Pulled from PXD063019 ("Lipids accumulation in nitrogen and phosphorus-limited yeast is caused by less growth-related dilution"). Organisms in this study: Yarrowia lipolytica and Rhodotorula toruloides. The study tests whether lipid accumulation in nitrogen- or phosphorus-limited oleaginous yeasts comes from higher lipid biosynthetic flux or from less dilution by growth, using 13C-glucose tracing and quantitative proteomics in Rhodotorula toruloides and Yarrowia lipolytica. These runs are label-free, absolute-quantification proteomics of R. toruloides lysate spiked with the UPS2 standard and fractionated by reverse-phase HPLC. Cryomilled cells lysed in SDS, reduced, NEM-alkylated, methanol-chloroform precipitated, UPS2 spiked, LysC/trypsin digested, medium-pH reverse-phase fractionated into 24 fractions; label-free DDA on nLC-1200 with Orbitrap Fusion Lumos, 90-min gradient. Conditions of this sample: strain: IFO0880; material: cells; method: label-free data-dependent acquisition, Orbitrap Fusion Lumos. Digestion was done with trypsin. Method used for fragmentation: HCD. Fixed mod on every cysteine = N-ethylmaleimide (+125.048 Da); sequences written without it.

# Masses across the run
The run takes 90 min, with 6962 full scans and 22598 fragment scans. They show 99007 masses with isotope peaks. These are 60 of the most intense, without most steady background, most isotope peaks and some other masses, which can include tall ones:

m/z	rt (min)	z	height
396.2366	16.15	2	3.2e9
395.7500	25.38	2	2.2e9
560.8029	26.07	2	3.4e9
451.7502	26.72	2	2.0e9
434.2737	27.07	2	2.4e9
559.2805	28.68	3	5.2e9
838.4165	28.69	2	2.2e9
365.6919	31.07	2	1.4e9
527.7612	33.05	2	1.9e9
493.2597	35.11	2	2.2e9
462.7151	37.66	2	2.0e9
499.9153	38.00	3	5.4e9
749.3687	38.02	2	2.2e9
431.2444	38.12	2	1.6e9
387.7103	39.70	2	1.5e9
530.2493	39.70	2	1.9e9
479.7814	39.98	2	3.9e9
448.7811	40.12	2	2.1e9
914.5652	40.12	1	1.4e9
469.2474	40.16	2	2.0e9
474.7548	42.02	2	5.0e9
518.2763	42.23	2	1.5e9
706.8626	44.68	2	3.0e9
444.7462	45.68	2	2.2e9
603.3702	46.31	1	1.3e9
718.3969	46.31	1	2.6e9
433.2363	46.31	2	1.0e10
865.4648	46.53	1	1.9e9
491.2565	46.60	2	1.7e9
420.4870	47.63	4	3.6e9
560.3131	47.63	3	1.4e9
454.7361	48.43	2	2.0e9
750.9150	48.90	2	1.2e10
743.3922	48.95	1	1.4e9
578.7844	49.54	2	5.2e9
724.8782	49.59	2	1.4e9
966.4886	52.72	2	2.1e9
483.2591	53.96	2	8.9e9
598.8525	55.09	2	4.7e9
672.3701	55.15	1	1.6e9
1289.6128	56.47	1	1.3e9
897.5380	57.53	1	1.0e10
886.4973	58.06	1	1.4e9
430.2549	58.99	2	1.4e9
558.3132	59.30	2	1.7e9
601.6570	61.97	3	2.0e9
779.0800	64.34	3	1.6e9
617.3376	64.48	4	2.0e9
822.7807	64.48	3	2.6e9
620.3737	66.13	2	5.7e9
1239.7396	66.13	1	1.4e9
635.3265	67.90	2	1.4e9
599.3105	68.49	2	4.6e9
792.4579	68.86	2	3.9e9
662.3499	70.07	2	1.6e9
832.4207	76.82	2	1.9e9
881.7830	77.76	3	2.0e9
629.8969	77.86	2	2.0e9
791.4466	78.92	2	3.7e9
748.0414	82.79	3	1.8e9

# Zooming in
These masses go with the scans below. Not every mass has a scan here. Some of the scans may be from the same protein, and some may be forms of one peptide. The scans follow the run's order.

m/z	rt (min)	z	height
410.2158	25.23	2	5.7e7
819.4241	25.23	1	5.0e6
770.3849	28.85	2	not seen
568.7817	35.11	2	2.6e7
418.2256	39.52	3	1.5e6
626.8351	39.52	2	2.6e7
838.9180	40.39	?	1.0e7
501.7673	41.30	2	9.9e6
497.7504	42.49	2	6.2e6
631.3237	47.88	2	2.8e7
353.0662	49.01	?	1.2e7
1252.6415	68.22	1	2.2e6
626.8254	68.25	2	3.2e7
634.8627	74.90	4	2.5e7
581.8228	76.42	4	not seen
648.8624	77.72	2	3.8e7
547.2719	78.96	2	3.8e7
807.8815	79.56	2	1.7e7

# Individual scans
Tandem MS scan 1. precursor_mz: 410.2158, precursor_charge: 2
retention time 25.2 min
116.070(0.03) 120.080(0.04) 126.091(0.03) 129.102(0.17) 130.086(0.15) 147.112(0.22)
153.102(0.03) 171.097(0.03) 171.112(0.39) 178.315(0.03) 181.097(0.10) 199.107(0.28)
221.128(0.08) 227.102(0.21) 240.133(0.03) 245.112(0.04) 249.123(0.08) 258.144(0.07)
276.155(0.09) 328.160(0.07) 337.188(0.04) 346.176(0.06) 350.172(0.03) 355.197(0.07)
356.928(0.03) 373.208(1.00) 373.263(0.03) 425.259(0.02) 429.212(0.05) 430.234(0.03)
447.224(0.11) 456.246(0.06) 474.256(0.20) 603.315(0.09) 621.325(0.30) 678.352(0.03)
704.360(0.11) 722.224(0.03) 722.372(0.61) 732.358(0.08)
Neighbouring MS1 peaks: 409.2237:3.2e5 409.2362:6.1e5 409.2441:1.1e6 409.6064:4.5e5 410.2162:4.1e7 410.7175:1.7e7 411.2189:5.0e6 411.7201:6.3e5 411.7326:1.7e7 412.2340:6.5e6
Ions assigned: 147.112 -> y(1) +K | 276.155 -> y(2) +E | 373.208 -> y(3) +P | 474.256 -> y(4) +T | 621.325 -> y(5) +F | 722.372 -> y(6) +T | 199.107 -> b(2) +PT | 346.176 -> b(3) +F | 447.224 -> b(4) +T | 129.102 -> y(1)-H2O | 130.086 -> y(1)-NH3 | 258.144 -> y(2)-H2O | 355.197 -> y(3)-H2O | 456.246 -> y(4)-H2O | 603.315 -> y(5)-H2O | 704.360 -> y(6)-H2O | 181.097 -> b(2)-H2O | 429.212 -> b(4)-H2O | 171.112 -> a(2) | 221.128 -> int. TF-CO | 227.102 -> int. PE | 249.123 -> int. TF | 350.172 -> int. TFT | 120.080 -> imm(F)
Likeliest peptide: PTFTPEK
Est. probability: 99%
Source protein: NAD(P)-binding protein (AAT19DRAFT_15698, A0A2T0A4L0)

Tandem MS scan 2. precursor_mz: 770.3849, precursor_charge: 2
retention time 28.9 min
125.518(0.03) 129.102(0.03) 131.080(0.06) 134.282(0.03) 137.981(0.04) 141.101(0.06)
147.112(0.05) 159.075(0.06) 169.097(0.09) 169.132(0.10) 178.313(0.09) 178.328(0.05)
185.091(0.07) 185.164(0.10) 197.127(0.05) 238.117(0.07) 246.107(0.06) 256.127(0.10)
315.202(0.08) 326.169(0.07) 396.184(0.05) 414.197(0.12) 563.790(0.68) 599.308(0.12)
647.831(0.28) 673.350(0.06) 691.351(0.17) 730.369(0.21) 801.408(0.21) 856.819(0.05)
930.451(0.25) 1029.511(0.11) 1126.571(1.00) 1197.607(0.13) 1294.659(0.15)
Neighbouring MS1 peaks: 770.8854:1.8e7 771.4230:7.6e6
Ions assigned: 147.112 -> y(1) +K | 315.202 -> y(3) +PA | 673.350 -> y(7) | 730.369 -> y(8) +G | 801.408 -> y(9) +A | 930.451 -> y(10) +E | 1029.511 -> y(11) +V | 1126.571 -> y(12) +P | 563.790 -> y(12)^2 | 1197.607 -> y(13) +A | 599.308 -> y(13)^2 | 1294.659 -> y(14) +P | 647.831 -> y(14)^2 | 691.351 -> y(15)^2 +S | 159.075 -> b(2) +SA | 246.107 -> b(3) +S | 414.197 -> b(5) +PA | 129.102 -> y(1)-H2O | 396.184 -> b(5)-H2O | 131.080 -> a(2) | 141.101 -> int. PA-CO | 169.097 -> int. PA | 169.132 -> int. PV-CO | 185.091 -> int. SP | 197.127 -> int. PV | 238.117 -> int. ASP-H2O | 256.127 -> int. ASP | 326.169 -> int. PVE
Likeliest peptide: SASPAPVEAGPSSSPAK
Est. probability: 99%
Source protein: BY PROTMAP: gi|472587780|gb|EMS25276.1| chromatin assembly factor 1 subunit A [Rhodosporidium toruloides NP11] gi|647398840|emb|CDR43074.1| RHTO0S07e07866g1_1 [Rhodosporidium toruloides] (FGENESH: predicted gene_7.257, A0A0K3CLD5)

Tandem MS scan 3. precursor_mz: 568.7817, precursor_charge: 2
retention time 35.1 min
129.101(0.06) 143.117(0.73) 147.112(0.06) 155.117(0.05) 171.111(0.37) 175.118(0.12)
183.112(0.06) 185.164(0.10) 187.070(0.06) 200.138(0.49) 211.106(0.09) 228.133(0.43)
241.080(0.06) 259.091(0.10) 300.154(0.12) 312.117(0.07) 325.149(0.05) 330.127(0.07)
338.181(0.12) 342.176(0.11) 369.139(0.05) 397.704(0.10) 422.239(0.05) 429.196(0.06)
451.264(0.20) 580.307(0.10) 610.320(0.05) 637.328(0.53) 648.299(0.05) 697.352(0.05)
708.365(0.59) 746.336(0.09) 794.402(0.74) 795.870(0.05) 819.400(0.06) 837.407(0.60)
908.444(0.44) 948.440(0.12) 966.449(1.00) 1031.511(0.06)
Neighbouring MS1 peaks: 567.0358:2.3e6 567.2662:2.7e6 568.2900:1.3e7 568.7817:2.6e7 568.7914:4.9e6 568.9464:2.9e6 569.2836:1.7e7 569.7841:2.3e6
Ions assigned: 175.118 -> y(1) +R | 338.181 -> y(2) +Y | 451.264 -> y(3) +L | 580.307 -> y(4) +E | 637.328 -> y(5) +G | 708.365 -> y(6) +A | 837.407 -> y(7) +E | 966.449 -> y(8) +E | 171.111 -> b(2) +AV | 300.154 -> b(3) +E | 429.196 -> b(4) +E | 819.400 -> y(7)-H2O | 948.440 -> y(8)-H2O | 143.117 -> a(2) | 187.070 -> int. GE | 241.080 -> int. EE-H2O | 259.091 -> int. EE | 312.117 -> int. EEA-H2O | 330.127 -> int. EEA
Likeliest peptide: AVEEAGELYR
Est. probability: 99%
Source protein: Uncharacterized protein (FGENESH: predicted gene_9.432, A0A0K3CL95)

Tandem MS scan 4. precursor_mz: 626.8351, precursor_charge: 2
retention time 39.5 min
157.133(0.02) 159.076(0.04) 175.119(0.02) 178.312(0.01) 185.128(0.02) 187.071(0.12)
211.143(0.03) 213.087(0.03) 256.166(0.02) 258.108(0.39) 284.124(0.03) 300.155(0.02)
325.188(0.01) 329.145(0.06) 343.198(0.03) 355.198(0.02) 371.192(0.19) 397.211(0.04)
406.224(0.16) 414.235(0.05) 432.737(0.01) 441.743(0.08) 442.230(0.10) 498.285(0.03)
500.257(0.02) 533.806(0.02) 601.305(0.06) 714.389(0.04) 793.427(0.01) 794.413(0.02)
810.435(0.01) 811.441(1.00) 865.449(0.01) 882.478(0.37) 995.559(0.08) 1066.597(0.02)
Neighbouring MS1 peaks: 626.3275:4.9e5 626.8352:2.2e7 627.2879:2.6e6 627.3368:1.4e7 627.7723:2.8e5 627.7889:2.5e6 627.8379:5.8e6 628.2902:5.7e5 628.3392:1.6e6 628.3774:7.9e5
Ions assigned: 175.119 -> y(1) +R | 500.257 -> y(4) +TSH | 601.305 -> y(5) +T | 714.389 -> y(6) +L | 811.441 -> y(7) +P | 406.224 -> y(7)^2 | 882.478 -> y(8) +A | 441.743 -> y(8)^2 | 995.559 -> y(9) +L | 498.285 -> y(9)^2 | 1066.597 -> y(10) +A | 533.806 -> y(10)^2 | 187.071 -> b(2) +DA | 258.108 -> b(3) +A | 371.192 -> b(4) +L | 442.230 -> b(5) +A | 793.427 -> y(7)-H2O | 794.413 -> y(7)-NH3 | 865.449 -> y(8)-NH3 | 432.737 -> y(8)-H2O^2 | 159.076 -> a(2) | 343.198 -> a(4) | 414.235 -> a(5) | 157.133 -> int. AL-CO | 185.128 -> int. AL | 211.143 -> int. PL | 256.166 -> int. AAL
Likeliest peptide: DAALAPLTTSHR
Est. probability: 99%
Source protein: BY PROTMAP: gi|472587780|gb|EMS25276.1| chromatin assembly factor 1 subunit A [Rhodosporidium toruloides NP11] gi|647398840|emb|CDR43074.1| RHTO0S07e07866g1_1 [Rhodosporidium toruloides] (FGENESH: predicted gene_7.257, A0A0K3CLD5)

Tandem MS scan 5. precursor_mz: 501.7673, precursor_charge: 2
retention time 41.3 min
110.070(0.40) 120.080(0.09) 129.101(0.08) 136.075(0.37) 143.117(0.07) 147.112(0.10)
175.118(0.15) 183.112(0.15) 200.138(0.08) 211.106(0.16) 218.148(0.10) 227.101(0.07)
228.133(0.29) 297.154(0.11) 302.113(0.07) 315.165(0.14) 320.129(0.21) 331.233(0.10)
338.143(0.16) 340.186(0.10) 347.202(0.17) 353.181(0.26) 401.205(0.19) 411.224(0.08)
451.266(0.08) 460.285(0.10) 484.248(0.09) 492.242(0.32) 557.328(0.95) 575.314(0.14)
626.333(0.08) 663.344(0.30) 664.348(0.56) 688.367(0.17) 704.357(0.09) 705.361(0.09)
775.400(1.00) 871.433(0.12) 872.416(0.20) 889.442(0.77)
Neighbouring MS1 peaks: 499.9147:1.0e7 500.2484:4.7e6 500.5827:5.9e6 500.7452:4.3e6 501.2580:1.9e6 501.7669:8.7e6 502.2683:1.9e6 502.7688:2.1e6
Ions assigned: 147.112 -> y(1) +K | 218.148 -> y(2) +A | 331.233 -> y(3) +L | 557.328 -> y(5) +PE | 688.367 -> y(6) +M | 775.400 -> y(7) +S | 889.442 -> y(8) +N | 228.133 -> b(2) +IN | 315.165 -> b(3) +S | 129.101 -> y(1)-H2O | 871.433 -> y(8)-H2O | 872.416 -> y(8)-NH3 | 211.106 -> b(2)-NH3 | 297.154 -> b(3)-H2O | 200.138 -> a(2) | 227.101 -> int. PE | 340.186 -> int. PEL | 411.224 -> int. PELA
Likeliest peptide: INSMPELAK
Est. probability: 99%
Source protein: BY PROTMAP: gi|472587780|gb|EMS25276.1| chromatin assembly factor 1 subunit A [Rhodosporidium toruloides NP11] gi|647398840|emb|CDR43074.1| RHTO0S07e07866g1_1 [Rhodosporidium toruloides] (FGENESH: predicted gene_7.257, A0A0K3CLD5)

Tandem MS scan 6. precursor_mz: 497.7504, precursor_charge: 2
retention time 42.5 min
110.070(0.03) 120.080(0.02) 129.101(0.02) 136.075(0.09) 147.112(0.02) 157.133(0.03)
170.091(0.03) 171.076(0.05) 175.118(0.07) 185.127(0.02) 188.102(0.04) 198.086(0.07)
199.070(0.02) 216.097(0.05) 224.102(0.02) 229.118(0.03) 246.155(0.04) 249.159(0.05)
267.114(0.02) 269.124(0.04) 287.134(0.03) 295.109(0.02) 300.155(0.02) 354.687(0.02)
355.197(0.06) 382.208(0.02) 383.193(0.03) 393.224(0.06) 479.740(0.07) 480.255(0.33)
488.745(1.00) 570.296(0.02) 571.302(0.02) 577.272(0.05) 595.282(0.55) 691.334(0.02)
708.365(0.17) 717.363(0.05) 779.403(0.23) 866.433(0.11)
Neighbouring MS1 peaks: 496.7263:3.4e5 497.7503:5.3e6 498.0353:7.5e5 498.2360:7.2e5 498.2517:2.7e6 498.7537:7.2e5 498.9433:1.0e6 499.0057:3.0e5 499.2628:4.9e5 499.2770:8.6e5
Ions assigned: 175.118 -> y(1) +R | 246.155 -> y(2) +A | 393.224 -> y(3) +F | 480.255 -> y(4) +S | 595.282 -> y(5) +D | 708.365 -> y(6) +L | 354.687 -> y(6)^2 | 779.403 -> y(7) +A | 866.433 -> y(8) +S | 216.097 -> b(2) +QS | 287.134 -> b(3) +A | 577.272 -> y(5)-H2O | 691.334 -> y(6)-NH3 | 198.086 -> b(2)-H2O | 199.070 -> b(2)-NH3 | 269.124 -> b(3)-H2O | 382.208 -> b(4)-H2O | 383.193 -> b(4)-NH3 | 188.102 -> a(2) | 488.745 -> prec-H2O^2 | 157.133 -> int. AL-CO | 185.127 -> int. AL | 229.118 -> int. LD | 300.155 -> int. ALD | 120.080 -> imm(F)
Likeliest peptide: QSALDSFAR
Est. probability: 90%
Other possibilities: QSAIDSFAR - 5%
Source protein: Uncharacterized protein (FGENESH: predicted gene_3.502, A0A0K3CCB0)

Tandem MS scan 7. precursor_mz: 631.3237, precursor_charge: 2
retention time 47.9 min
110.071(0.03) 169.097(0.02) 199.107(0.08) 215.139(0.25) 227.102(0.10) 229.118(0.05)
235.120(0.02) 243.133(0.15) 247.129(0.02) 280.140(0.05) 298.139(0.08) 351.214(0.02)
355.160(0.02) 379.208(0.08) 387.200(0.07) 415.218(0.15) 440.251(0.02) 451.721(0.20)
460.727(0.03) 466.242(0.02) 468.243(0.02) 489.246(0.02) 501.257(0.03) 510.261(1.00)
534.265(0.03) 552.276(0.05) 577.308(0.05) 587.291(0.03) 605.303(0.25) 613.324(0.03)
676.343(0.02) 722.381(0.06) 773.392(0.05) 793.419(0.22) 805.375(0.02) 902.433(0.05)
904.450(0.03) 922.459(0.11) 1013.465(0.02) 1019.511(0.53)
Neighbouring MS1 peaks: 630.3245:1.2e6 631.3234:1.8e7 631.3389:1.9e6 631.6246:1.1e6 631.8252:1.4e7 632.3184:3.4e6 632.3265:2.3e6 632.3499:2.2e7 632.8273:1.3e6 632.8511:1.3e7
Ions assigned: 247.129 -> y(2) +EV | 415.218 -> y(4) +PA | 552.276 -> y(5) +H | 722.381 -> y(7) +GI | 793.419 -> y(8) +A | 922.459 -> y(9) +E | 1019.511 -> y(10) +P | 510.261 -> y(10)^2 | 243.133 -> b(2) +LE | 229.118 -> y(2)-H2O | 534.265 -> y(5)-H2O | 904.450 -> y(9)-H2O | 501.257 -> y(10)-H2O^2 | 215.139 -> a(2) | 169.097 -> int. PA | 199.107 -> int. EP-CO | 227.102 -> int. EP | 235.120 -> int. HP | 298.139 -> int. PEA | 355.160 -> int. PEAG | 379.208 -> int. AGIH | 468.243 -> int. PEAGI | 605.303 -> int. PEAGIH | 110.071 -> imm(H)
Likeliest peptide: LEPEAGIHPAEV
Est. probability: 99%
Source protein: RHTO0S11e03730g1_1 (RHTO0S_11e03730g, A0A061BCY4)

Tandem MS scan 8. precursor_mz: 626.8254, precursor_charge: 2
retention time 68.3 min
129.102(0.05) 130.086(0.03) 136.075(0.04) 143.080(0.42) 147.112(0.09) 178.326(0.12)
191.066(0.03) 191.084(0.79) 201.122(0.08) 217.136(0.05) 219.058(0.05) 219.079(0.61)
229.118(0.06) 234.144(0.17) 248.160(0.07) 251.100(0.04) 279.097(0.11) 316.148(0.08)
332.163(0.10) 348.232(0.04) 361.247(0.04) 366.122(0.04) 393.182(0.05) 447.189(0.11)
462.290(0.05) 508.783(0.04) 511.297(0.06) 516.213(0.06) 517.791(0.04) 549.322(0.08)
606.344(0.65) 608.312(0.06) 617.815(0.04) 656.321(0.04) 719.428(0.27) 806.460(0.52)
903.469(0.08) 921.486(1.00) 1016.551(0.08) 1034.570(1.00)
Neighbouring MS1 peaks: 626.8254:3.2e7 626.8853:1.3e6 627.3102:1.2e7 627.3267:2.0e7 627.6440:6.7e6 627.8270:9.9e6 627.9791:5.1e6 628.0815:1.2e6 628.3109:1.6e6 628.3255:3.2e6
Ions assigned: 147.112 -> y(1) +K | 248.160 -> y(2) +T | 361.247 -> y(3) +L | 462.290 -> y(4) +T | 549.322 -> y(5) +S | 606.344 -> y(6) +G | 719.428 -> y(7) +L | 806.460 -> y(8) +S | 921.486 -> y(9) +D | 1034.570 -> y(10) +L | 517.791 -> y(10)^2 | 219.079 -> b(2) +SM | 332.163 -> b(3) +L | 447.189 -> b(4) +D | 129.102 -> y(1)-H2O | 130.086 -> y(1)-NH3 | 903.469 -> y(9)-H2O | 1016.551 -> y(10)-H2O | 508.783 -> y(10)-H2O^2 | 516.213 -> b(5)-H2O | 191.084 -> a(2) | 617.815 -> prec-H2O^2 | 201.122 -> int. SL | 229.118 -> int. LD | 316.148 -> int. LDS
Likeliest peptide: SMLDSLGSTLTK
Est. probability: 99%
Source protein: Phosphatidylserine decarboxylase proenzyme 2 (PSD2, A0A2S9ZWU2)

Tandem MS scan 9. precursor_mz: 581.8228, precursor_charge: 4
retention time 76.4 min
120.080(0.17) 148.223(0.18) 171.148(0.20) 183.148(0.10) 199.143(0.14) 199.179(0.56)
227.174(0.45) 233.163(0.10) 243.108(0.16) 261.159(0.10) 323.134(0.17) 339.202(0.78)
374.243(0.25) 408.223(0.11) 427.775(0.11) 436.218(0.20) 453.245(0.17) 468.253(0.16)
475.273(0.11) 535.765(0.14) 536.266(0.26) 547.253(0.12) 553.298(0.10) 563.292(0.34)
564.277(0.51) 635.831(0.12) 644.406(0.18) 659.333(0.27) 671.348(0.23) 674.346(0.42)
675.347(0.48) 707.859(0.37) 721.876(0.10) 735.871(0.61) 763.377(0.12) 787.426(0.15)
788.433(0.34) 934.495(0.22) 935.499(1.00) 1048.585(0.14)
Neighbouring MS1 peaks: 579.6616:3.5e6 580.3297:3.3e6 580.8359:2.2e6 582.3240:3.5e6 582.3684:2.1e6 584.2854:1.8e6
Ions assigned: 644.406 -> y(6) | 427.775 -> y(8)^2 +PL | 635.831 -> b(11)^2 | 671.348 -> b(12)^2 +A | 735.871 -> b(13)^2 +E | 120.080 -> imm(F)
Likeliest peptide: RDALFRPLEDGAEPLGTLVVR
Est. probability: 60%
Source protein: Phosphatidylserine decarboxylase proenzyme 2 (PSD2, A0A2S9ZWU2), if the peptide is right

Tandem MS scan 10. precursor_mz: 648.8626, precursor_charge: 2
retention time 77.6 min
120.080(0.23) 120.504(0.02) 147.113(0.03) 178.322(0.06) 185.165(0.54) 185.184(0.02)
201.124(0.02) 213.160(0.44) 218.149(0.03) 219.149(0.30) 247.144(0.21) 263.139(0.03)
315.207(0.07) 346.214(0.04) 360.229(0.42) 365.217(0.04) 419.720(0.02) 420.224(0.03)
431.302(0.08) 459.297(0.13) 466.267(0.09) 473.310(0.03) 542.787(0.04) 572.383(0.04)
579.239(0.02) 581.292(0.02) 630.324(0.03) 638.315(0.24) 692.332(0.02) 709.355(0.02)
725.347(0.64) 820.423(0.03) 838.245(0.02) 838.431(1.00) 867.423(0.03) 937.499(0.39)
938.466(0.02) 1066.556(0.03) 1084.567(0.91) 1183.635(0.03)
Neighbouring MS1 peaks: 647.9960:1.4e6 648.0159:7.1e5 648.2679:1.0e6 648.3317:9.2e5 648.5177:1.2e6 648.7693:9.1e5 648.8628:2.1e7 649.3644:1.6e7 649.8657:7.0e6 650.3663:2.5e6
Ions assigned: 147.113 -> y(1) +K | 218.149 -> y(2) +A | 365.217 -> y(3) +F | 466.267 -> y(4) +T | 581.292 -> y(5) +D | 638.315 -> y(6) +G | 725.347 -> y(7) +S | 838.431 -> y(8) +L | 419.720 -> y(8)^2 | 937.499 -> y(9) +V | 1084.567 -> y(10) +F | 542.787 -> y(10)^2 | 1183.635 -> y(11) +V | 213.160 -> b(2) +LV | 360.229 -> b(3) +F | 459.297 -> b(4) +V | 572.383 -> b(5) +L | 201.124 -> y(2)-NH3 | 820.423 -> y(8)-H2O | 1066.556 -> y(10)-H2O | 185.165 -> a(2) | 431.302 -> a(4) | 219.149 -> int. VF-CO | 247.144 -> int. VF | 346.214 -> int. VFV | 120.080 -> imm(F)
Likeliest peptide: LVFVLSGDTFAK
Est. probability: 99%
Source protein: NAD(P)-binding protein (AAT19DRAFT_15698, A0A2T0A4L0)

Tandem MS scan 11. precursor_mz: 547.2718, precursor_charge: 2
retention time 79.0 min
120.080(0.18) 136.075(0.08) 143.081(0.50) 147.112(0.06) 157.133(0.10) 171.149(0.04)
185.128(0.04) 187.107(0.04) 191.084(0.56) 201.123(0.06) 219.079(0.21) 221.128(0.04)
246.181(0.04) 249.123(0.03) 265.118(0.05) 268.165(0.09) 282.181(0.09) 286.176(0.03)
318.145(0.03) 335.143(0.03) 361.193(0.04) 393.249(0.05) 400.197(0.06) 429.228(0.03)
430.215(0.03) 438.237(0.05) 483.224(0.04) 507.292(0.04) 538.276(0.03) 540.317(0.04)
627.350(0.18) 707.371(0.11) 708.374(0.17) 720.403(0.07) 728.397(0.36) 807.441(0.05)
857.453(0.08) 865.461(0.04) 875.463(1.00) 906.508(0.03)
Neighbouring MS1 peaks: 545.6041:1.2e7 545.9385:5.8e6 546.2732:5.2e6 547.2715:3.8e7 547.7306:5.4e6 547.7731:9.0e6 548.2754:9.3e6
Ions assigned: 147.112 -> y(1) +K | 246.181 -> y(2) +V | 393.249 -> y(3) +F | 540.317 -> y(4) +F | 627.350 -> y(5) +S | 728.397 -> y(6) +T | 875.463 -> y(7) +F | 438.237 -> y(7)^2 | 219.079 -> b(2) +SM | 857.453 -> y(7)-H2O | 429.228 -> y(7)-H2O^2 | 191.084 -> a(2) | 221.128 -> int. FT-CO | 249.123 -> int. FT | 483.224 -> int. FTSF | 120.080 -> imm(F)
Likeliest peptide: SMFTSFFVK
Est. probability: 99%
Source protein: BY PROTMAP: gi|472587780|gb|EMS25276.1| chromatin assembly factor 1 subunit A [Rhodosporidium toruloides NP11] gi|647398840|emb|CDR43074.1| RHTO0S07e07866g1_1 [Rhodosporidium toruloides] (FGENESH: predicted gene_7.257, A0A0K3CLD5)

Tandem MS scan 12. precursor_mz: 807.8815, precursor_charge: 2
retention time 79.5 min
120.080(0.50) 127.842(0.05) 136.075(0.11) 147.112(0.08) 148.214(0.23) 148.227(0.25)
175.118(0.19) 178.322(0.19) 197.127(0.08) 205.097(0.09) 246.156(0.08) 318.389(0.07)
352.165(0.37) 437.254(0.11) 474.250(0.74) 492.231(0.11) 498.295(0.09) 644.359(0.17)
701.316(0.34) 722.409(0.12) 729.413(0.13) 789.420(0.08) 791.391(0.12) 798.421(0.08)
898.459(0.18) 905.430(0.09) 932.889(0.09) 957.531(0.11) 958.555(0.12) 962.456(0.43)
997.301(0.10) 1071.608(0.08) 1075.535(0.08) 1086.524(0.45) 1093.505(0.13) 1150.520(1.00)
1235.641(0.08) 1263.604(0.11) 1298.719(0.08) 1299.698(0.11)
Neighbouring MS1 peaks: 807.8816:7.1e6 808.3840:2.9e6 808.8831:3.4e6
Ions assigned: 175.118 -> y(1) +R | 246.156 -> y(2) +A | 474.250 -> y(4) +PM | 644.359 -> y(6) +GL | 791.391 -> y(7) +M[+15.9949] | 905.430 -> y(8) +N | 962.456 -> y(9) +G | 1093.505 -> y(10) +M | 1150.520 -> y(11) +G | 1263.604 -> y(12) +I | 205.097 -> b(2) +FG | 352.165 -> b(3) +F | 898.459 -> y(9)-CH4SO | 1086.524 -> y(11)-CH4SO | 120.080 -> imm(F)
Likeliest peptide: FGFIGMGNM[+15.9949]GLPMAR
Est. probability: 99%
Source protein: NAD(P)-binding protein (AAT19DRAFT_15698, A0A2T0A4L0)

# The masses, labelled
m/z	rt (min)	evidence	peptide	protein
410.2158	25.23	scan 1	PTFTPEK	NAD(P)-binding protein (A0A2T0A4L0)
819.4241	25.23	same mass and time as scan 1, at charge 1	PTFTPEK	NAD(P)-binding protein (A0A2T0A4L0)
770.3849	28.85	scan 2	SASPAPVEAGPSSSPAK	BY PROTMAP: gi|472587780|gb|EMS25276.1| chromatin assembly factor 1 subunit A [Rhodosporidium toruloides NP11] gi|647398840|emb|CDR43074.1| RHTO0S07e07866g1_1 [Rhodosporidium toruloides] (A0A0K3CLD5)
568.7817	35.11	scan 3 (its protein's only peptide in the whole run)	AVEEAGELYR	Uncharacterized protein (A0A0K3CL95) (rests on one peptide)
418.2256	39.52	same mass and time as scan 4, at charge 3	DAALAPLTTSHR	BY PROTMAP: gi|472587780|gb|EMS25276.1| chromatin assembly factor 1 subunit A [Rhodosporidium toruloides NP11] gi|647398840|emb|CDR43074.1| RHTO0S07e07866g1_1 [Rhodosporidium toruloides] (A0A0K3CLD5)
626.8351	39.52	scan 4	DAALAPLTTSHR	BY PROTMAP: gi|472587780|gb|EMS25276.1| chromatin assembly factor 1 subunit A [Rhodosporidium toruloides NP11] gi|647398840|emb|CDR43074.1| RHTO0S07e07866g1_1 [Rhodosporidium toruloides] (A0A0K3CLD5)
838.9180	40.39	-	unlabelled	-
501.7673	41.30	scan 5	INSMPELAK	BY PROTMAP: gi|472587780|gb|EMS25276.1| chromatin assembly factor 1 subunit A [Rhodosporidium toruloides NP11] gi|647398840|emb|CDR43074.1| RHTO0S07e07866g1_1 [Rhodosporidium toruloides] (A0A0K3CLD5)
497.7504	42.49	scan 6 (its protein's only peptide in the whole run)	QSALDSFAR	Uncharacterized protein (A0A0K3CCB0) (rests on one peptide)
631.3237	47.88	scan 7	LEPEAGIHPAEV	RHTO0S11e03730g1_1 (A0A061BCY4)
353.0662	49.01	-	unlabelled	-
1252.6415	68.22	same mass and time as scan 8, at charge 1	SMLDSLGSTLTK	PSD2
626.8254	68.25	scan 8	SMLDSLGSTLTK	PSD2
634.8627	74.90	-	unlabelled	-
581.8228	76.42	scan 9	RDALFRPLEDGAEPLGTLVVR (uncertain)	PSD2, if the peptide is right
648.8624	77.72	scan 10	LVFVLSGDTFAK	NAD(P)-binding protein (A0A2T0A4L0)
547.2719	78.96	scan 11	SMFTSFFVK	BY PROTMAP: gi|472587780|gb|EMS25276.1| chromatin assembly factor 1 subunit A [Rhodosporidium toruloides NP11] gi|647398840|emb|CDR43074.1| RHTO0S07e07866g1_1 [Rhodosporidium toruloides] (A0A0K3CLD5)
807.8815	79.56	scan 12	FGFIGMGNM[+15.9949]GLPMAR	NAD(P)-binding protein (A0A2T0A4L0)

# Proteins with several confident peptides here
- Scans 1, 10 and 12: 3 peptides of NAD(P)-binding protein (AAT19DRAFT_15698, A0A2T0A4L0). These scans cover residues 2-23 and 145-156 of its 347 residues.
- Scans 2, 4, 5 and 11: 4 peptides of BY PROTMAP: gi|472587780|gb|EMS25276.1| chromatin assembly factor 1 subunit A [Rhodosporidium toruloides NP11] gi|647398840|emb|CDR43074.1| RHTO0S07e07866g1_1 [Rhodosporidium toruloides] (FGENESH: predicted gene_7.257, A0A0K3CLD5). These scans cover residues 464-472, 474-490 and 529-549 of its 935 residues.